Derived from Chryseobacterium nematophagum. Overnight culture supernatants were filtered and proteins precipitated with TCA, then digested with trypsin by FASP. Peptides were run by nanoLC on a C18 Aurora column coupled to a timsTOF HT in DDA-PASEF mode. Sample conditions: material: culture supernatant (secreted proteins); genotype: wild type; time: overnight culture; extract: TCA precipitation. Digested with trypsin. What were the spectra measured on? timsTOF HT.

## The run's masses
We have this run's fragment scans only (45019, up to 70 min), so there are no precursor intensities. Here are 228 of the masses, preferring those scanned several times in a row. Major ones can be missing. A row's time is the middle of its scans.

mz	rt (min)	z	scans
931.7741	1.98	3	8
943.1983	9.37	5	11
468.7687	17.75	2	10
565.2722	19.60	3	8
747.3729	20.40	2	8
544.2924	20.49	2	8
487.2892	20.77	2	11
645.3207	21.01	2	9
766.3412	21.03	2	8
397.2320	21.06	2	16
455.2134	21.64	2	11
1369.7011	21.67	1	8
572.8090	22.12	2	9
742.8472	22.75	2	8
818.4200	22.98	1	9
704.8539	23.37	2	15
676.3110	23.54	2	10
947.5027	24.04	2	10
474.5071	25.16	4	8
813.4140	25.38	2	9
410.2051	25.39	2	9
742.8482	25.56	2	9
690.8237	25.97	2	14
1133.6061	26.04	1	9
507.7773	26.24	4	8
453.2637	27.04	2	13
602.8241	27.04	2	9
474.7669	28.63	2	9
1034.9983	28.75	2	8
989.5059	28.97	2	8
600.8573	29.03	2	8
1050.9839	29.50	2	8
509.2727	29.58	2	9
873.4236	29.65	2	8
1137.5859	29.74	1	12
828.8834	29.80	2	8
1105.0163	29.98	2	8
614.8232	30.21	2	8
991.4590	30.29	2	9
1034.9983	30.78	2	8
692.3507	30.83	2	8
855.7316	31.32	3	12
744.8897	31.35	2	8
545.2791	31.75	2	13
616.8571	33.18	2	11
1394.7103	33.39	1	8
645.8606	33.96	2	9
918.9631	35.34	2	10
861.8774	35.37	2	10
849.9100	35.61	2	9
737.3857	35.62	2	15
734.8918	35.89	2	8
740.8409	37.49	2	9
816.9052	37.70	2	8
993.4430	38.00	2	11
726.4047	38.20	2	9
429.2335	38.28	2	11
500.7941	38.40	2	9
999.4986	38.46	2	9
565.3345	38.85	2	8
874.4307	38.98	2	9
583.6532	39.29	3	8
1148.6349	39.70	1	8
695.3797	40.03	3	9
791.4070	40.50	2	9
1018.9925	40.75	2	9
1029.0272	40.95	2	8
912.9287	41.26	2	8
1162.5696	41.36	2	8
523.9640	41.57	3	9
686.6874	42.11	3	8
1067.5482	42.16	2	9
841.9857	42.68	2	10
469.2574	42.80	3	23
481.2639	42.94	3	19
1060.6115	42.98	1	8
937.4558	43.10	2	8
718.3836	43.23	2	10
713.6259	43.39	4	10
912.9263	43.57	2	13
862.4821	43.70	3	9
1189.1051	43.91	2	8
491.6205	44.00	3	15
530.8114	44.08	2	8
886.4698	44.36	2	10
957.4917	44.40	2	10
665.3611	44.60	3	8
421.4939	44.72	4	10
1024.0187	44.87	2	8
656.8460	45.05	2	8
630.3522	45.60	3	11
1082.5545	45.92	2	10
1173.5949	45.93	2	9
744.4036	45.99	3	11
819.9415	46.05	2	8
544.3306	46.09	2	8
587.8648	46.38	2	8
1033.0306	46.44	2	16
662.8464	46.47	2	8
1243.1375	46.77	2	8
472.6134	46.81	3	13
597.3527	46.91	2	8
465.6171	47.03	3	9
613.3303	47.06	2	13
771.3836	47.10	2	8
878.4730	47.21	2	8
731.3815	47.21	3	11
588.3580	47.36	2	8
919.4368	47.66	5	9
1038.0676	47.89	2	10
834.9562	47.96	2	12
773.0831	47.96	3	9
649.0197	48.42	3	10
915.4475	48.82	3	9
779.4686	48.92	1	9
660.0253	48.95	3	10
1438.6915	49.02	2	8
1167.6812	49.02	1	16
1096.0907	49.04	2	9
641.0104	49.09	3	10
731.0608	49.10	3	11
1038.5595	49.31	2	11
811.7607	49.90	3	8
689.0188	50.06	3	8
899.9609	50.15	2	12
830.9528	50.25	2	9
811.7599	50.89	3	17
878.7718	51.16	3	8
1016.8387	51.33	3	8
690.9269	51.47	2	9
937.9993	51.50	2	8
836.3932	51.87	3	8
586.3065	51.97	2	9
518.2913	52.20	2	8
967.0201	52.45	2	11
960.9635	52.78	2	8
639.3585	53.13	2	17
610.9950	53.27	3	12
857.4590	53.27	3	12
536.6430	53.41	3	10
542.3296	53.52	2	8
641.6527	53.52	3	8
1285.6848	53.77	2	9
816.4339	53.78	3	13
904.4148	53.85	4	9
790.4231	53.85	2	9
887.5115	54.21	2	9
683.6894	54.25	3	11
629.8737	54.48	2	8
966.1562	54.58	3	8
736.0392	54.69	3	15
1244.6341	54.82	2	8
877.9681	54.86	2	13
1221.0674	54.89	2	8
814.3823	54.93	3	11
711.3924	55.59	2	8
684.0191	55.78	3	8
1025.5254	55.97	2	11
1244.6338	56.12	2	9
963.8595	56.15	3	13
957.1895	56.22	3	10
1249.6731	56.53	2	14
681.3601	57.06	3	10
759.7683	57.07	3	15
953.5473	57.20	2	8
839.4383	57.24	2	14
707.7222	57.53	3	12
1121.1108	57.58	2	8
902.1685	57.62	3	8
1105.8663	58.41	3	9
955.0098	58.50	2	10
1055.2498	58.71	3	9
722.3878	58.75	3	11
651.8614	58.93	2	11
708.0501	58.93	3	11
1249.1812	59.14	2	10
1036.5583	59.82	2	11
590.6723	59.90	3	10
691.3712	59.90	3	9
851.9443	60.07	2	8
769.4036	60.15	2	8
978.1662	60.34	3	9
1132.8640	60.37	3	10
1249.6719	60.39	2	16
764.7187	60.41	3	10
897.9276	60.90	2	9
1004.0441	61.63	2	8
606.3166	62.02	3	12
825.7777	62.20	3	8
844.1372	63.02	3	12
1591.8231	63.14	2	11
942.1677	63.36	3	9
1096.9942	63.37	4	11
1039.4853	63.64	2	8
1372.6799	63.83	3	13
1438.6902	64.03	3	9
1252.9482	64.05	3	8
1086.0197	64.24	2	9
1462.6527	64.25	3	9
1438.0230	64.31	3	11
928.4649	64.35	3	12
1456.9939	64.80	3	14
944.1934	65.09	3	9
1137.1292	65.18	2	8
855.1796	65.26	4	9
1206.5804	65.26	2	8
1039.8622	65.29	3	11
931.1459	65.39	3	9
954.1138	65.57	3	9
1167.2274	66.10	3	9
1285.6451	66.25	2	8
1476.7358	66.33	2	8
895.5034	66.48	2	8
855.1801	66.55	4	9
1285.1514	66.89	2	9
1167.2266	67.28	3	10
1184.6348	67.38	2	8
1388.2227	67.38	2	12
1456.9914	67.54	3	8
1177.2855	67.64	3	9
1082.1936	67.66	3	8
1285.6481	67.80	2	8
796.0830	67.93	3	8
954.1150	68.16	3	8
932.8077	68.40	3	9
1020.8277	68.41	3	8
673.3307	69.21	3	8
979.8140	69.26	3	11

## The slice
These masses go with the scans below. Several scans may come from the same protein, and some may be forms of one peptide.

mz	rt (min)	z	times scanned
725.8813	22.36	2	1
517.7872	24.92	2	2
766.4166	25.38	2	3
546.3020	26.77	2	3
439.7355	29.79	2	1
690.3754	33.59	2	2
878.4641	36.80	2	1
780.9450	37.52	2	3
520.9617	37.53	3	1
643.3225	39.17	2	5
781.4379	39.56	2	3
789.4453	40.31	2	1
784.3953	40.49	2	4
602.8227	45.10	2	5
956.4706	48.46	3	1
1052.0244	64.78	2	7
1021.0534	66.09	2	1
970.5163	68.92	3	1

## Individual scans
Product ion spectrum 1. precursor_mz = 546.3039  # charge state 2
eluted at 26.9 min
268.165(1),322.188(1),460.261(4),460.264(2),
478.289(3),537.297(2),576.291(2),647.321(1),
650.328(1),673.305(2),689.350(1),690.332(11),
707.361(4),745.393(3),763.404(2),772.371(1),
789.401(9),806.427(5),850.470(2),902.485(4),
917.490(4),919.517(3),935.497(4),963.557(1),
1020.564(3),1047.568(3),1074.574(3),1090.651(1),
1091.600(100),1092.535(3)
Proposed peptides:
* ATLVNDFRR (0.99)
From: DUF6089 domain-containing protein (D1632_00630, A0A3M7LG67)
Matched peaks: b3-H2O = 268.165 | y7(2+) = 460.261 | y3 = 478.289 | p-H2O(2+) = 537.297 | y4-NH3 = 576.291 | y5-H2O = 689.350 | y5-NH3 = 690.332 | y5 = 707.361 | y6-NH3 = 789.401 | y6 = 806.427 | y7-NH3 = 902.485 | b8 = 917.490 | y7 = 919.517 | y8 = 1020.564 | p = 1091.600

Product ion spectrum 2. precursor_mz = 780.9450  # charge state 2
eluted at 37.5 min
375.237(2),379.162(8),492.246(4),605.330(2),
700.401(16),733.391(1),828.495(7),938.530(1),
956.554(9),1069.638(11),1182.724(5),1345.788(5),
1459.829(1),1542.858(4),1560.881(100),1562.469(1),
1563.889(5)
Proposed peptides:
* TNYILQKPLDLSR (0.99)
From: DUF6089 domain-containing protein (D1632_00630, A0A3M7LG67)
Matched peaks: y3 = 375.237 | b3 = 379.162 | b4 = 492.246 | b5 = 605.330 | y6 = 700.401 | b6 = 733.391 | y7 = 828.495 | y8 = 956.554 | y9 = 1069.638 | y10 = 1182.724 | y11 = 1345.788 | y12 = 1459.829 | p = 1560.881

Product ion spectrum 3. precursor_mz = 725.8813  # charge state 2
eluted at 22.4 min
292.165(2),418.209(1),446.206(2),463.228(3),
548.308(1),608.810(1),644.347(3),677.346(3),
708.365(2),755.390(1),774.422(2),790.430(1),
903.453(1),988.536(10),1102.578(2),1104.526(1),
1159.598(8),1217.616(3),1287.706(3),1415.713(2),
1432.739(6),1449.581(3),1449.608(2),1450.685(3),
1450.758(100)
Proposed peptides:
* YKGNPTIESNISK (0.99)
From: DUF4252 domain-containing protein (D1632_18020, A0A3M7L650)
Matched peaks: b2 = 292.165 | b4-NH3 = 446.206 | b4 = 463.228 | y5 = 548.308 | y12(2+) = 644.347 | y6 = 677.346 | b7 = 774.422 | y7 = 790.430 | b8 = 903.453 | y9 = 988.536 | y10 = 1102.578 | b10 = 1104.526 | y11 = 1159.598 | b11 = 1217.616 | y12 = 1287.706 | p = 1450.758

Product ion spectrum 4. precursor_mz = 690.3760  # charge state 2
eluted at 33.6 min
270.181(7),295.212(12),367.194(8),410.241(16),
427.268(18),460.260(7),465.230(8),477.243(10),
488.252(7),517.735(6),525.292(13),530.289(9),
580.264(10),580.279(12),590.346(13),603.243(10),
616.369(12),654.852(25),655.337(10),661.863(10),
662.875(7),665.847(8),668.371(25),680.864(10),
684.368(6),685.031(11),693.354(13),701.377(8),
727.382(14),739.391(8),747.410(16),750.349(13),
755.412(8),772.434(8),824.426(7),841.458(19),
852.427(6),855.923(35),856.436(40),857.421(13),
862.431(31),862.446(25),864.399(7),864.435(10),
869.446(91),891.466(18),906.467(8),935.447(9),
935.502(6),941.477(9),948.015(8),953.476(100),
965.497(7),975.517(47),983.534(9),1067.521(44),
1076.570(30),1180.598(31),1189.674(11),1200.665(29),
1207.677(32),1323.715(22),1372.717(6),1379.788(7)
Proposed peptides:
* AKLNPYLNFDGK (0.99)
From: VOC family protein (D1632_12815, A0A3M7L8F0)
Matched peaks: b3-H2O = 295.212 | b4-NH3 = 410.241 | b4 = 427.268 | y8(2+) = 477.243 | int. LNPY = 488.252 | y5 = 580.279 | y11(2+) = 654.852 | y6 = 693.354 | int. PYLNFD = 750.349 | y7 = 856.436 | y8 = 953.476 | y9 = 1067.521 | y10 = 1180.598

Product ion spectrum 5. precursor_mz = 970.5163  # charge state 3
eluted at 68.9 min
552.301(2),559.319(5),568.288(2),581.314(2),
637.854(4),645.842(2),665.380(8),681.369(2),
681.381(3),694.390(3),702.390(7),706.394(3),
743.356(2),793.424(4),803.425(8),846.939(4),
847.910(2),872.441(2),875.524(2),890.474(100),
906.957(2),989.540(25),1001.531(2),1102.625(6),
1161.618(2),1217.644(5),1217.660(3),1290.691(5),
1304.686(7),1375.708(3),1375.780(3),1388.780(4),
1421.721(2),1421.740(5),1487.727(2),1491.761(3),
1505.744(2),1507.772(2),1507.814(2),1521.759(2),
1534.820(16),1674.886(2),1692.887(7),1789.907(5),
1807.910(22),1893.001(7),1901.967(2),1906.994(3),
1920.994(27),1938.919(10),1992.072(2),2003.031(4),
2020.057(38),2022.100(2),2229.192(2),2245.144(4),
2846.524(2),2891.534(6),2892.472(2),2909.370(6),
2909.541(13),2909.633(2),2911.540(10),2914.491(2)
Proposed peptides:
* VMHIALPIGNDLLM[Oxidation]ASDIVPSFGQNLK (0.98)
From: VOC family protein (D1632_12815, A0A3M7L8F0)
Matched peaks: b5 = 552.301 | y5 = 559.319 | b11(2+) = 581.314 | b12(2+) = 637.854 | b6 = 665.380 | b13(2+) = 694.390 | y6 = 706.394 | y7 = 793.424 | b15(2+) = 803.425 | b16(2+) = 846.939 | b8 = 875.524 | y8 = 890.474 | y9 = 989.540 | b19-H2O(2+) = 1001.531 | y10 = 1102.625 | b11 = 1161.618 | y11 = 1217.660 | y12 = 1304.686 | y13 = 1375.708 | y14-NH3 = 1505.744 | b14 = 1534.820 | b16-H2O = 1674.886 | b16 = 1692.887 | b17-H2O = 1789.907 | b17 = 1807.910 | a18 = 1893.001 | b18 = 1920.994 | a19 = 1992.072 | b19-NH3 = 2003.031 | b19 = 2020.057 | y21 = 2245.144 | p = 2909.541

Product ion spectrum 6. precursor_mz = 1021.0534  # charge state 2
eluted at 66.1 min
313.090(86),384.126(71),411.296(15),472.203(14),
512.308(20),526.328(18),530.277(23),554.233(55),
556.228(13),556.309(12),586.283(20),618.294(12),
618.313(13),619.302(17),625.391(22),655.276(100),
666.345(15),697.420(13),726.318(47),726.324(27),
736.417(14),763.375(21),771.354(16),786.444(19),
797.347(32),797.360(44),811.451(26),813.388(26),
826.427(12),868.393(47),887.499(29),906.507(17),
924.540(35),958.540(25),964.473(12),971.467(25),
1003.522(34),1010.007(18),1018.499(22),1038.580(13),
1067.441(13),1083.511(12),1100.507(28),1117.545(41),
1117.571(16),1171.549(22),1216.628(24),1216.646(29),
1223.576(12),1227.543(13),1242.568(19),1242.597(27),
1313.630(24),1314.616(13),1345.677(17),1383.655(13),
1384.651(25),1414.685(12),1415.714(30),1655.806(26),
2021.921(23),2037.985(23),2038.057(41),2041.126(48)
Proposed peptides:
* LLALDVAEVNPLFDIQDR (0.90)
From: Formimidoylglutamase (hutG, A0A3M7L9D3)
Matched peaks: b4 = 411.296 | b5 = 526.328 | b6 = 625.391 | b9 = 924.540 | y8 = 1003.522 | b10 = 1038.580 | y9 = 1117.571 | y10 = 1216.628 | y11 = 1345.677

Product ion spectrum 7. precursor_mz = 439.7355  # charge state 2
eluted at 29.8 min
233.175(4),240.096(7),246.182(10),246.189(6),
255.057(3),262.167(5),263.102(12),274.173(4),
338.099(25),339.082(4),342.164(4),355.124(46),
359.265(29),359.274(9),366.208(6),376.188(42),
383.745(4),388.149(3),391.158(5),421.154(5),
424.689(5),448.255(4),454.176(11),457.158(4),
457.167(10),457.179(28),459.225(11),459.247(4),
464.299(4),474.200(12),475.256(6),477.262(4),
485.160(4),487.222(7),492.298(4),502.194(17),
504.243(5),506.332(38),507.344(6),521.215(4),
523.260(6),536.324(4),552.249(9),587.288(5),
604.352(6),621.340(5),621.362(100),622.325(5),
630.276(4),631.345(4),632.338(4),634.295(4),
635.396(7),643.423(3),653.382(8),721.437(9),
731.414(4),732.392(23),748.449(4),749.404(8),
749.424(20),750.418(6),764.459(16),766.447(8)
Proposed peptides:
* EQDFLVK (0.99)
From: DUF6089 domain-containing protein (D1632_00630, A0A3M7LG67)
Matched peaks: b2-H2O = 240.096 | y2 = 246.182 | int. DF = 263.102 | b3-H2O = 355.124 | y3 = 359.265 | y6-H2O(2+) = 366.208 | int. DFL = 376.188 | int. DFLV = 475.256 | b4-H2O = 502.194 | int. QDFL = 504.243 | y4 = 506.332 | y5 = 621.362 | y6-H2O = 731.414 | y6-NH3 = 732.392 | y6 = 749.424

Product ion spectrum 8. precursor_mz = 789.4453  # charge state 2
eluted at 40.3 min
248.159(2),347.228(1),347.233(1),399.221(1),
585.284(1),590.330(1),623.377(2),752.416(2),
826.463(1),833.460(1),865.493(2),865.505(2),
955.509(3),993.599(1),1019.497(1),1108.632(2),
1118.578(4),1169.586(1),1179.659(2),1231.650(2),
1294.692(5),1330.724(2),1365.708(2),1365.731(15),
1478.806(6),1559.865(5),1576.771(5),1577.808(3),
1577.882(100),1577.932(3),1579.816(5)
Proposed peptides:
* VIADADKLEYIVTK (0.99)
From: DUF4252 domain-containing protein (D1632_18020, A0A3M7L650)
Matched peaks: y2 = 248.159 | y3 = 347.228 | b4 = 399.221 | b6 = 585.284 | y10(2+) = 590.330 | y5 = 623.377 | y6 = 752.416 | b8 = 826.463 | y7 = 865.505 | b9 = 955.509 | y8 = 993.599 | y9 = 1108.632 | b10 = 1118.578 | y10 = 1179.659 | b11 = 1231.650 | y11 = 1294.692 | b12 = 1330.724 | y12 = 1365.731 | y13 = 1478.806 | p = 1577.882

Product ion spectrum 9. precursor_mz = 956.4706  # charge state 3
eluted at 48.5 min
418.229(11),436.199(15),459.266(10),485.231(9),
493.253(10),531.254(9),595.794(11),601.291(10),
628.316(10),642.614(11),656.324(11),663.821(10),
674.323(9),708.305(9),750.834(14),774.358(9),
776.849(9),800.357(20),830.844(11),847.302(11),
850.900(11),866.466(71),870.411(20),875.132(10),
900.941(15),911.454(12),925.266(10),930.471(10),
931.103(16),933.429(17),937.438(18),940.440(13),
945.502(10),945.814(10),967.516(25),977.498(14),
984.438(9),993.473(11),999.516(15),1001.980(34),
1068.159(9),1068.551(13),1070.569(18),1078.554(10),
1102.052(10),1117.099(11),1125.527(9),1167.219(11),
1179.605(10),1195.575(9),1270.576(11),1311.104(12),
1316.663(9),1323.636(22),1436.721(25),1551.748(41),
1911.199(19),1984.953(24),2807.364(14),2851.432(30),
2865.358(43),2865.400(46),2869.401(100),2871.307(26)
Proposed peptides:
* RDGDGVAQAPINELDFTTTPIYSTGTK (0.90)
From: DUF6089 domain-containing protein (D1632_00630, A0A3M7LG67)
Matched peaks: y6 = 656.324 | y8 = 866.466 | b9 = 870.411 | y9 = 967.516 | y18(2+) = 999.516 | y10 = 1068.551 | b13 = 1323.636 | b14 = 1436.721 | b15 = 1551.748 | b19-NH3 = 1984.953

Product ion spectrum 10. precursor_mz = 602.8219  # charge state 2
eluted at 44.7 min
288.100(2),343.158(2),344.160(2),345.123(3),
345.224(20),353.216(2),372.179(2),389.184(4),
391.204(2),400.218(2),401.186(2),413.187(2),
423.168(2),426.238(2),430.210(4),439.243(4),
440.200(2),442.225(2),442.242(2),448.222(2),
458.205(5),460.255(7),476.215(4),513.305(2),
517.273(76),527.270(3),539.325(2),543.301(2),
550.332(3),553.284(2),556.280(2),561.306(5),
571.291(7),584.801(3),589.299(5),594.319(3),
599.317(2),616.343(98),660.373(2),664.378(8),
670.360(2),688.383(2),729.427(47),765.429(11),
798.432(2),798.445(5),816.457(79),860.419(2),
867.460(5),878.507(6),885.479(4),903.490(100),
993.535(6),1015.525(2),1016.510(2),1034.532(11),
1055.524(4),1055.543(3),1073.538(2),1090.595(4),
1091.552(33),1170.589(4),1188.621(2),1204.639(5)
Proposed peptides:
* LGMSSLVGDIGR (0.99)
From: DUF6089 domain-containing protein (D1632_00630, A0A3M7LG67)
Matched peaks: y3 = 345.224 | b4 = 389.184 | y8-NH3(2+) = 400.218 | y4-H2O = 442.242 | a5 = 448.222 | b5-H2O = 458.205 | y4 = 460.255 | b5 = 476.215 | y5 = 517.273 | a6 = 561.306 | b6-H2O = 571.291 | b6 = 589.299 | y6-NH3 = 599.317 | y6 = 616.343 | b7-H2O = 670.360 | y7 = 729.427 | y8-H2O = 798.445 | y8 = 816.457 | b9 = 860.419 | y9-H2O = 885.479 | y9 = 903.490 | y10-H2O = 1016.510 | y10 = 1034.532 | y11-H2O = 1073.538 | y11 = 1091.552 | p = 1204.639

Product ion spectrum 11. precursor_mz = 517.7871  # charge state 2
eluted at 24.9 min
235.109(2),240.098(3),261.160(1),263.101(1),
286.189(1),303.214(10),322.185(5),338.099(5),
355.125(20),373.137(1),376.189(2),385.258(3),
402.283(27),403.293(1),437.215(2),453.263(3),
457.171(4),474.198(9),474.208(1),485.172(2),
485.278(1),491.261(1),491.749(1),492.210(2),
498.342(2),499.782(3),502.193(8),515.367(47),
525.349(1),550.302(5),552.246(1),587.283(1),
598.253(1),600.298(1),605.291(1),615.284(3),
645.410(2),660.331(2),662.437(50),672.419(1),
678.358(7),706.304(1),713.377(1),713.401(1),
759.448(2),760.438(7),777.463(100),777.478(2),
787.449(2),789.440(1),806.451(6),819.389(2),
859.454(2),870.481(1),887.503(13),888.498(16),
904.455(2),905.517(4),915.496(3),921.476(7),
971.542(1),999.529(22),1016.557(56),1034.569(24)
Relative to scan 7, the neutral mass is about 156.10 Da heavier. Shifted by that mass: that scan's y2 to 402.283 (y3 here), y3 to 515.367 (y4 here), y4 to 662.437 (y5 here), y5 to 777.463 (y6 here), y6 to 905.517 (y7 here).
Proposed peptides:
* EQDFLVKR (0.99)
From: DUF6089 domain-containing protein (D1632_00630, A0A3M7LG67)
Matched peaks: int. DF-CO = 235.109 | b2-H2O = 240.098 | int. FL = 261.160 | int. DF = 263.101 | y2-NH3 = 286.189 | y2 = 303.214 | b3-H2O = 355.125 | b3 = 373.137 | int. DFL = 376.189 | y3-NH3 = 385.258 | y3 = 402.283 | y7(2+) = 453.263 | y4-NH3 = 498.342 | b4-H2O = 502.193 | y4 = 515.367 | b5-H2O = 615.284 | y5-NH3 = 645.410 | y5 = 662.437 | y6-H2O = 759.448 | y6-NH3 = 760.438 | y6 = 777.463 | y7-H2O = 887.503 | y7-NH3 = 888.498 | y7 = 905.517 | p = 1034.569

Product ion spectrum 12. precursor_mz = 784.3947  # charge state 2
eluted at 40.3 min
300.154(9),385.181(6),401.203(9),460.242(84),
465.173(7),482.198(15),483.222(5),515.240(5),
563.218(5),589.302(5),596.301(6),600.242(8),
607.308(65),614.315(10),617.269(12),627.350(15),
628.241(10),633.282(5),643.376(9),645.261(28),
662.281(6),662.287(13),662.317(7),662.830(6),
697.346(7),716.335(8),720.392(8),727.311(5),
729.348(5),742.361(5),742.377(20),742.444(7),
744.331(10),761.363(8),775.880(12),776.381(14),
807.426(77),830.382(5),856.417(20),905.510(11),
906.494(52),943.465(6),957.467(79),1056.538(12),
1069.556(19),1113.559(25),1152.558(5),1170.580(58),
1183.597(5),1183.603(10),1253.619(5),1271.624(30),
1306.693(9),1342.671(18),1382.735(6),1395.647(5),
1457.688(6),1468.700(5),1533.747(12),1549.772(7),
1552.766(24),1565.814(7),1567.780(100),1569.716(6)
Proposed peptides:
* VGNNNYVSIFPESK (0.99)
From: VOC family protein (D1632_12815, A0A3M7L8F0)
Matched peaks: b4 = 385.181 | y4 = 460.242 | b5-NH3 = 482.198 | y5-H2O = 589.302 | y5 = 607.308 | b6-NH3 = 645.261 | b6 = 662.287 | y12-H2O(2+) = 697.346 | y6 = 720.392 | b7-NH3 = 744.331 | b7 = 761.363 | p-NH3(2+) = 775.880 | p-NH3(2+) iso1 = 776.381 | y7 = 807.426 | b8-H2O = 830.382 | y8 = 906.494 | b9-H2O = 943.465 | y9 = 1069.556 | y10 = 1183.597 | y13 = 1468.700 | p = 1567.780

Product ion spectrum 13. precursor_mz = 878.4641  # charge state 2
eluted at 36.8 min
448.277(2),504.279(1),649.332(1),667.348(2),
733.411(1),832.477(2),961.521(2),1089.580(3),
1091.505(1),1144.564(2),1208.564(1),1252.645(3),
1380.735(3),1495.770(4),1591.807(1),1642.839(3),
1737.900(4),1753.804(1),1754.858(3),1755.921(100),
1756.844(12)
Proposed peptides:
* IFDKYQEVEGVTSIK (0.99)
From: DUF4252 domain-containing protein (D1632_18020, A0A3M7L650)
Matched peaks: y4 = 448.277 | b4 = 504.279 | b5-H2O = 649.332 | b5 = 667.348 | y7 = 733.411 | y8 = 832.477 | y9 = 961.521 | y10 = 1089.580 | y11 = 1252.645 | y12 = 1380.735 | y13 = 1495.770 | b14-H2O = 1591.807 | y14 = 1642.839 | p = 1755.921

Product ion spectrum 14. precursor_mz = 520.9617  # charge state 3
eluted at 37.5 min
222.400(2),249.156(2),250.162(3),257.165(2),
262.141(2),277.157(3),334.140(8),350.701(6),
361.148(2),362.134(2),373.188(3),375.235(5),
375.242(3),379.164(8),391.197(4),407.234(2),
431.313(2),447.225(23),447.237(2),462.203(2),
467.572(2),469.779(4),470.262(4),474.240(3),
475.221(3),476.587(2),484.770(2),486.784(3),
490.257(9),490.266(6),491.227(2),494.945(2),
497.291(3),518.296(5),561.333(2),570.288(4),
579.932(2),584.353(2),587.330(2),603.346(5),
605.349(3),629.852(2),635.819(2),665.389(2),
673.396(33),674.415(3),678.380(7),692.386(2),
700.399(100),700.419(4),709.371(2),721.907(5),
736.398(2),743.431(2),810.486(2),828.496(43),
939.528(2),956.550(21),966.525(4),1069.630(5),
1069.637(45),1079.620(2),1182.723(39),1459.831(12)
Same neutral mass as scan 2, at another charge and at about the same time. Shared peaks include that scan's b3, y3, y6, y7, y8, y9, y10 and y12.
Proposed peptides:
* TNYILQKPLDLSR (0.99)
From: DUF6089 domain-containing protein (D1632_00630, A0A3M7LG67)
Matched peaks: int. YI = 277.157 | y6(2+) = 350.701 | b3-H2O = 361.148 | b3-NH3 = 362.134 | y3 = 375.235 | b3 = 379.164 | int. NYI = 391.197 | y8-H2O(2+) = 469.779 | y8-NH3(2+) = 470.262 | b4-H2O = 474.240 | b4-NH3 = 475.221 | y4 = 490.266 | int. YILQ = 518.296 | y5 = 603.346 | y11(2+) = 673.396 | y6 = 700.399 | y12-NH3(2+) = 721.907 | y7-H2O = 810.486 | y7 = 828.496 | y8-NH3 = 939.528 | y8 = 956.550 | y9 = 1069.637 | y10 = 1182.723 | y12 = 1459.831

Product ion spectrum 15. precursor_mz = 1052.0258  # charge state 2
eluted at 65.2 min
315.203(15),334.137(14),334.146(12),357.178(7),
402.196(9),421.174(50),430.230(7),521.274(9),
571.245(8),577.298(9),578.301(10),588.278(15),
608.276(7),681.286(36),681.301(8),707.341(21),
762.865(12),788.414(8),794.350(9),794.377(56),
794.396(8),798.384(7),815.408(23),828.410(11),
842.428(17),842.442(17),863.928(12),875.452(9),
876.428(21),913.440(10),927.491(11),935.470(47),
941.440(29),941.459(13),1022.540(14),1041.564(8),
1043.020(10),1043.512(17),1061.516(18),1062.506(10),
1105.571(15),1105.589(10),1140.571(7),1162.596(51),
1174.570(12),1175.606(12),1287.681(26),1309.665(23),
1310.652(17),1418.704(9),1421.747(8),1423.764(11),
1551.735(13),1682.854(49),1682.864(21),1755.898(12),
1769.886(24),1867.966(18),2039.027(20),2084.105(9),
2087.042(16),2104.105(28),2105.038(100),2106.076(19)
Proposed peptides:
* SM[Oxidation]VSPYIFGGIGGLMFDAPK (0.99)
From: DUF6089 domain-containing protein (D1632_00630, A0A3M7LG67)
Matched peaks: y3 = 315.203 | b3 = 334.146 | b4-CH4SO = 357.178 | b4 = 421.174 | y4 = 430.230 | int. PYIF = 521.274 | y5 = 577.298 | int. PYIFG = 578.301 | b6 = 681.286 | b7 = 794.377 | y9 = 935.470 | b8 = 941.440 | p-H2O(2+) = 1043.020 | p-NH3(2+) = 1043.512 | y11 = 1105.571 | y12 = 1162.596 | y13 = 1309.665 | y16 = 1682.864 | y17 = 1769.886

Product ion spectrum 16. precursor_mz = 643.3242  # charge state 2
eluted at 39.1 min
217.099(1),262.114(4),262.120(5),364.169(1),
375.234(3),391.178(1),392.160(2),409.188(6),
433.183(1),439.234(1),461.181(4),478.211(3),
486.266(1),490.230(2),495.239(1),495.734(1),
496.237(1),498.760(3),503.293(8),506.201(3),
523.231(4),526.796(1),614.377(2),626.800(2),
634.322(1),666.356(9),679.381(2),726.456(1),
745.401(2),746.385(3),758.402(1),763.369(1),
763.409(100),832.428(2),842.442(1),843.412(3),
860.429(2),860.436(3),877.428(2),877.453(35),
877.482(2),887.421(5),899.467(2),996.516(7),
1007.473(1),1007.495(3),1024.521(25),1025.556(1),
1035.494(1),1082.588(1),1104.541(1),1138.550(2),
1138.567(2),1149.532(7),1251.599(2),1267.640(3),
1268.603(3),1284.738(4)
Proposed peptides:
* FNFNPYQTVR (0.99)
From: DUF6089 domain-containing protein (D1632_00630, A0A3M7LG67)
Matched peaks: b2 = 262.120 | y3 = 375.234 | b3-H2O = 391.178 | b3-NH3 = 392.160 | b3 = 409.188 | y7(2+) = 439.234 | y4-NH3 = 486.266 | int. PYQT = 490.230 | a4 = 495.239 | y4 = 503.293 | b4-NH3 = 506.201 | b4 = 523.231 | p-H2O(2+) = 634.322 | y5 = 666.356 | y6-H2O = 745.401 | y6-NH3 = 746.385 | y6 = 763.409 | y7-NH3 = 860.429 | y7 = 877.453 | y8-NH3 = 1007.495 | y8 = 1024.521 | y9 = 1138.567

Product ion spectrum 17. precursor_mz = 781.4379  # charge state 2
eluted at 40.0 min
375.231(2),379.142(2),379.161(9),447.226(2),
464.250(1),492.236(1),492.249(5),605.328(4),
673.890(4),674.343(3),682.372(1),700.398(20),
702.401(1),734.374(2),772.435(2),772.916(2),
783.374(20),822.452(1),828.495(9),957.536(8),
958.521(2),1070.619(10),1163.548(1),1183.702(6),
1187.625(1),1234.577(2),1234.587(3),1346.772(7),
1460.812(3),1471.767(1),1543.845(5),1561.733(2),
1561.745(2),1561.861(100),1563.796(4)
Relative to scan 2, the neutral mass is about 0.99 Da heavier. The peaks in common include scan 2's b3, b4, b5, y3, y6 and y7. Moved by the same mass: that scan's b6 to 734.374, y8 to 957.536, y9 to 1070.619, y10 to 1183.702, y11 to 1346.772.
Proposed peptides:
* TNYILQ[Deamidated]KPLDLSR (0.99)
From: DUF6089 domain-containing protein (D1632_00630, A0A3M7LG67)
Matched peaks: y3 = 375.231 | b3 = 379.161 | a4 = 464.250 | b4 = 492.249 | b5 = 605.328 | y11(2+) = 673.890 | y6 = 700.398 | b6 = 734.374 | p-H2O(2+) = 772.435 | p-NH3(2+) = 772.916 | y7 = 828.495 | y8 = 957.536 | y9 = 1070.619 | y10 = 1183.702 | b10 = 1187.625 | y11 = 1346.772 | y12 = 1460.812 | p = 1561.861

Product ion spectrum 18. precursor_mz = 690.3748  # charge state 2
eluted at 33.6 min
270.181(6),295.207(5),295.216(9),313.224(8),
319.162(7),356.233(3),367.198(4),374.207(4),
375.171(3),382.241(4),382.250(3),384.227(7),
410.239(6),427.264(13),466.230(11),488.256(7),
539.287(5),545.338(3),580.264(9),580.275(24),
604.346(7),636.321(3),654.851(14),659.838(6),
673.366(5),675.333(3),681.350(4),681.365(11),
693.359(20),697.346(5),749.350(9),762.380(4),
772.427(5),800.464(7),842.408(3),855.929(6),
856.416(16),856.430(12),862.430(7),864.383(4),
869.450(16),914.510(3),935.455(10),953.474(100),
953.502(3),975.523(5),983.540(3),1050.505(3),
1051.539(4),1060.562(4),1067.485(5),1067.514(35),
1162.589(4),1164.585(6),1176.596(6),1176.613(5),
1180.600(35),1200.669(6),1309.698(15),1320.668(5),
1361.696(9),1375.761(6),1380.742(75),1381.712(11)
Same precursor as scan 4 and at about the same time. Recurring here: scan 4's b4, y5, y6, y7, y8, y9, y10 and y11(2+).
Proposed peptides:
* AKLNPYLNFDGK (0.99)
From: VOC family protein (D1632_12815, A0A3M7L8F0)
Matched peaks: b3-H2O = 295.216 | b3 = 313.224 | y3 = 319.162 | int. KLN = 356.233 | int. PYL = 374.207 | b4-NH3 = 410.239 | b4 = 427.264 | y4 = 466.230 | y5 = 580.275 | y11(2+) = 654.851 | p-H2O(2+) = 681.365 | y6 = 693.359 | b7 = 800.464 | y7 = 856.416 | b8 = 914.510 | y8-H2O = 935.455 | y8 = 953.474 | y9 = 1067.514 | y10-H2O = 1162.589 | b10 = 1176.596 | y10 = 1180.600

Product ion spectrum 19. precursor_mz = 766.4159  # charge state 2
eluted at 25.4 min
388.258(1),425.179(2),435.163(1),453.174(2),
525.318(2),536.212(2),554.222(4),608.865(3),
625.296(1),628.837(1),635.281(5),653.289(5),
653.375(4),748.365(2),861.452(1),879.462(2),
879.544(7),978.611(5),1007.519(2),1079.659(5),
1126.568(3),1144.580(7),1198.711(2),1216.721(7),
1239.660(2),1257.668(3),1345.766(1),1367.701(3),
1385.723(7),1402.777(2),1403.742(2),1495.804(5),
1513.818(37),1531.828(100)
Proposed peptides: no reliable match

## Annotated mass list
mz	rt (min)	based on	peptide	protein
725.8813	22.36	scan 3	YKGNPTIESNISK	DUF4252 domain-containing protein (A0A3M7L650)
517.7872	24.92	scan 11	EQDFLVKR	DUF6089 domain-containing protein (A0A3M7LG67)
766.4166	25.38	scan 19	unknown	-
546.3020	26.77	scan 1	ATLVNDFRR	DUF6089 domain-containing protein (A0A3M7LG67)
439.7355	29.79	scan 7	EQDFLVK	DUF6089 domain-containing protein (A0A3M7LG67)
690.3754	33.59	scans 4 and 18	AKLNPYLNFDGK	VOC family protein (A0A3M7L8F0)
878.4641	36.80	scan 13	IFDKYQEVEGVTSIK	DUF4252 domain-containing protein (A0A3M7L650)
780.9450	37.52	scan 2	TNYILQKPLDLSR	DUF6089 domain-containing protein (A0A3M7LG67)
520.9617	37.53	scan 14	TNYILQKPLDLSR	DUF6089 domain-containing protein (A0A3M7LG67)
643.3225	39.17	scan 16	FNFNPYQTVR	DUF6089 domain-containing protein (A0A3M7LG67)
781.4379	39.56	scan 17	TNYILQ[Deamidated]KPLDLSR	DUF6089 domain-containing protein (A0A3M7LG67)
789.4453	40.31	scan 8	VIADADKLEYIVTK	DUF4252 domain-containing protein (A0A3M7L650)
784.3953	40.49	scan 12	VGNNNYVSIFPESK	VOC family protein (A0A3M7L8F0)
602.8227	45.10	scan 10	LGMSSLVGDIGR	DUF6089 domain-containing protein (A0A3M7LG67)
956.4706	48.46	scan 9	RDGDGVAQAPINELDFTTTPIYSTGTK	DUF6089 domain-containing protein (A0A3M7LG67)
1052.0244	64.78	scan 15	SM[Oxidation]VSPYIFGGIGGLMFDAPK	DUF6089 domain-containing protein (A0A3M7LG67)
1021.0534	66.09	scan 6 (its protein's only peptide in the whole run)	LLALDVAEVNPLFDIQDR	hutG (rests on one peptide)
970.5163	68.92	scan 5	VMHIALPIGNDLLM[Oxidation]ASDIVPSFGQNLK	VOC family protein (A0A3M7L8F0)

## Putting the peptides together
- Scans 1, 2, 7, 9, 10, 11, 14, 15, 16 and 17: 8 peptides of DUF6089 domain-containing protein (D1632_00630, A0A3M7LG67). These scans cover residues 30-54, 70-79, 130-184 and 260-267 of its 297 residues.
- Scans 3, 8 and 13: 3 peptides of DUF4252 domain-containing protein (D1632_18020, A0A3M7L650). These scans cover residues 28-42, 229-242 and 404-416 of its 426 residues.
- Scans 4, 5, 12 and 18: 3 peptides of VOC family protein (D1632_12815, A0A3M7L8F0). These scans cover residues 2-13 and 53-93 of its 143 residues.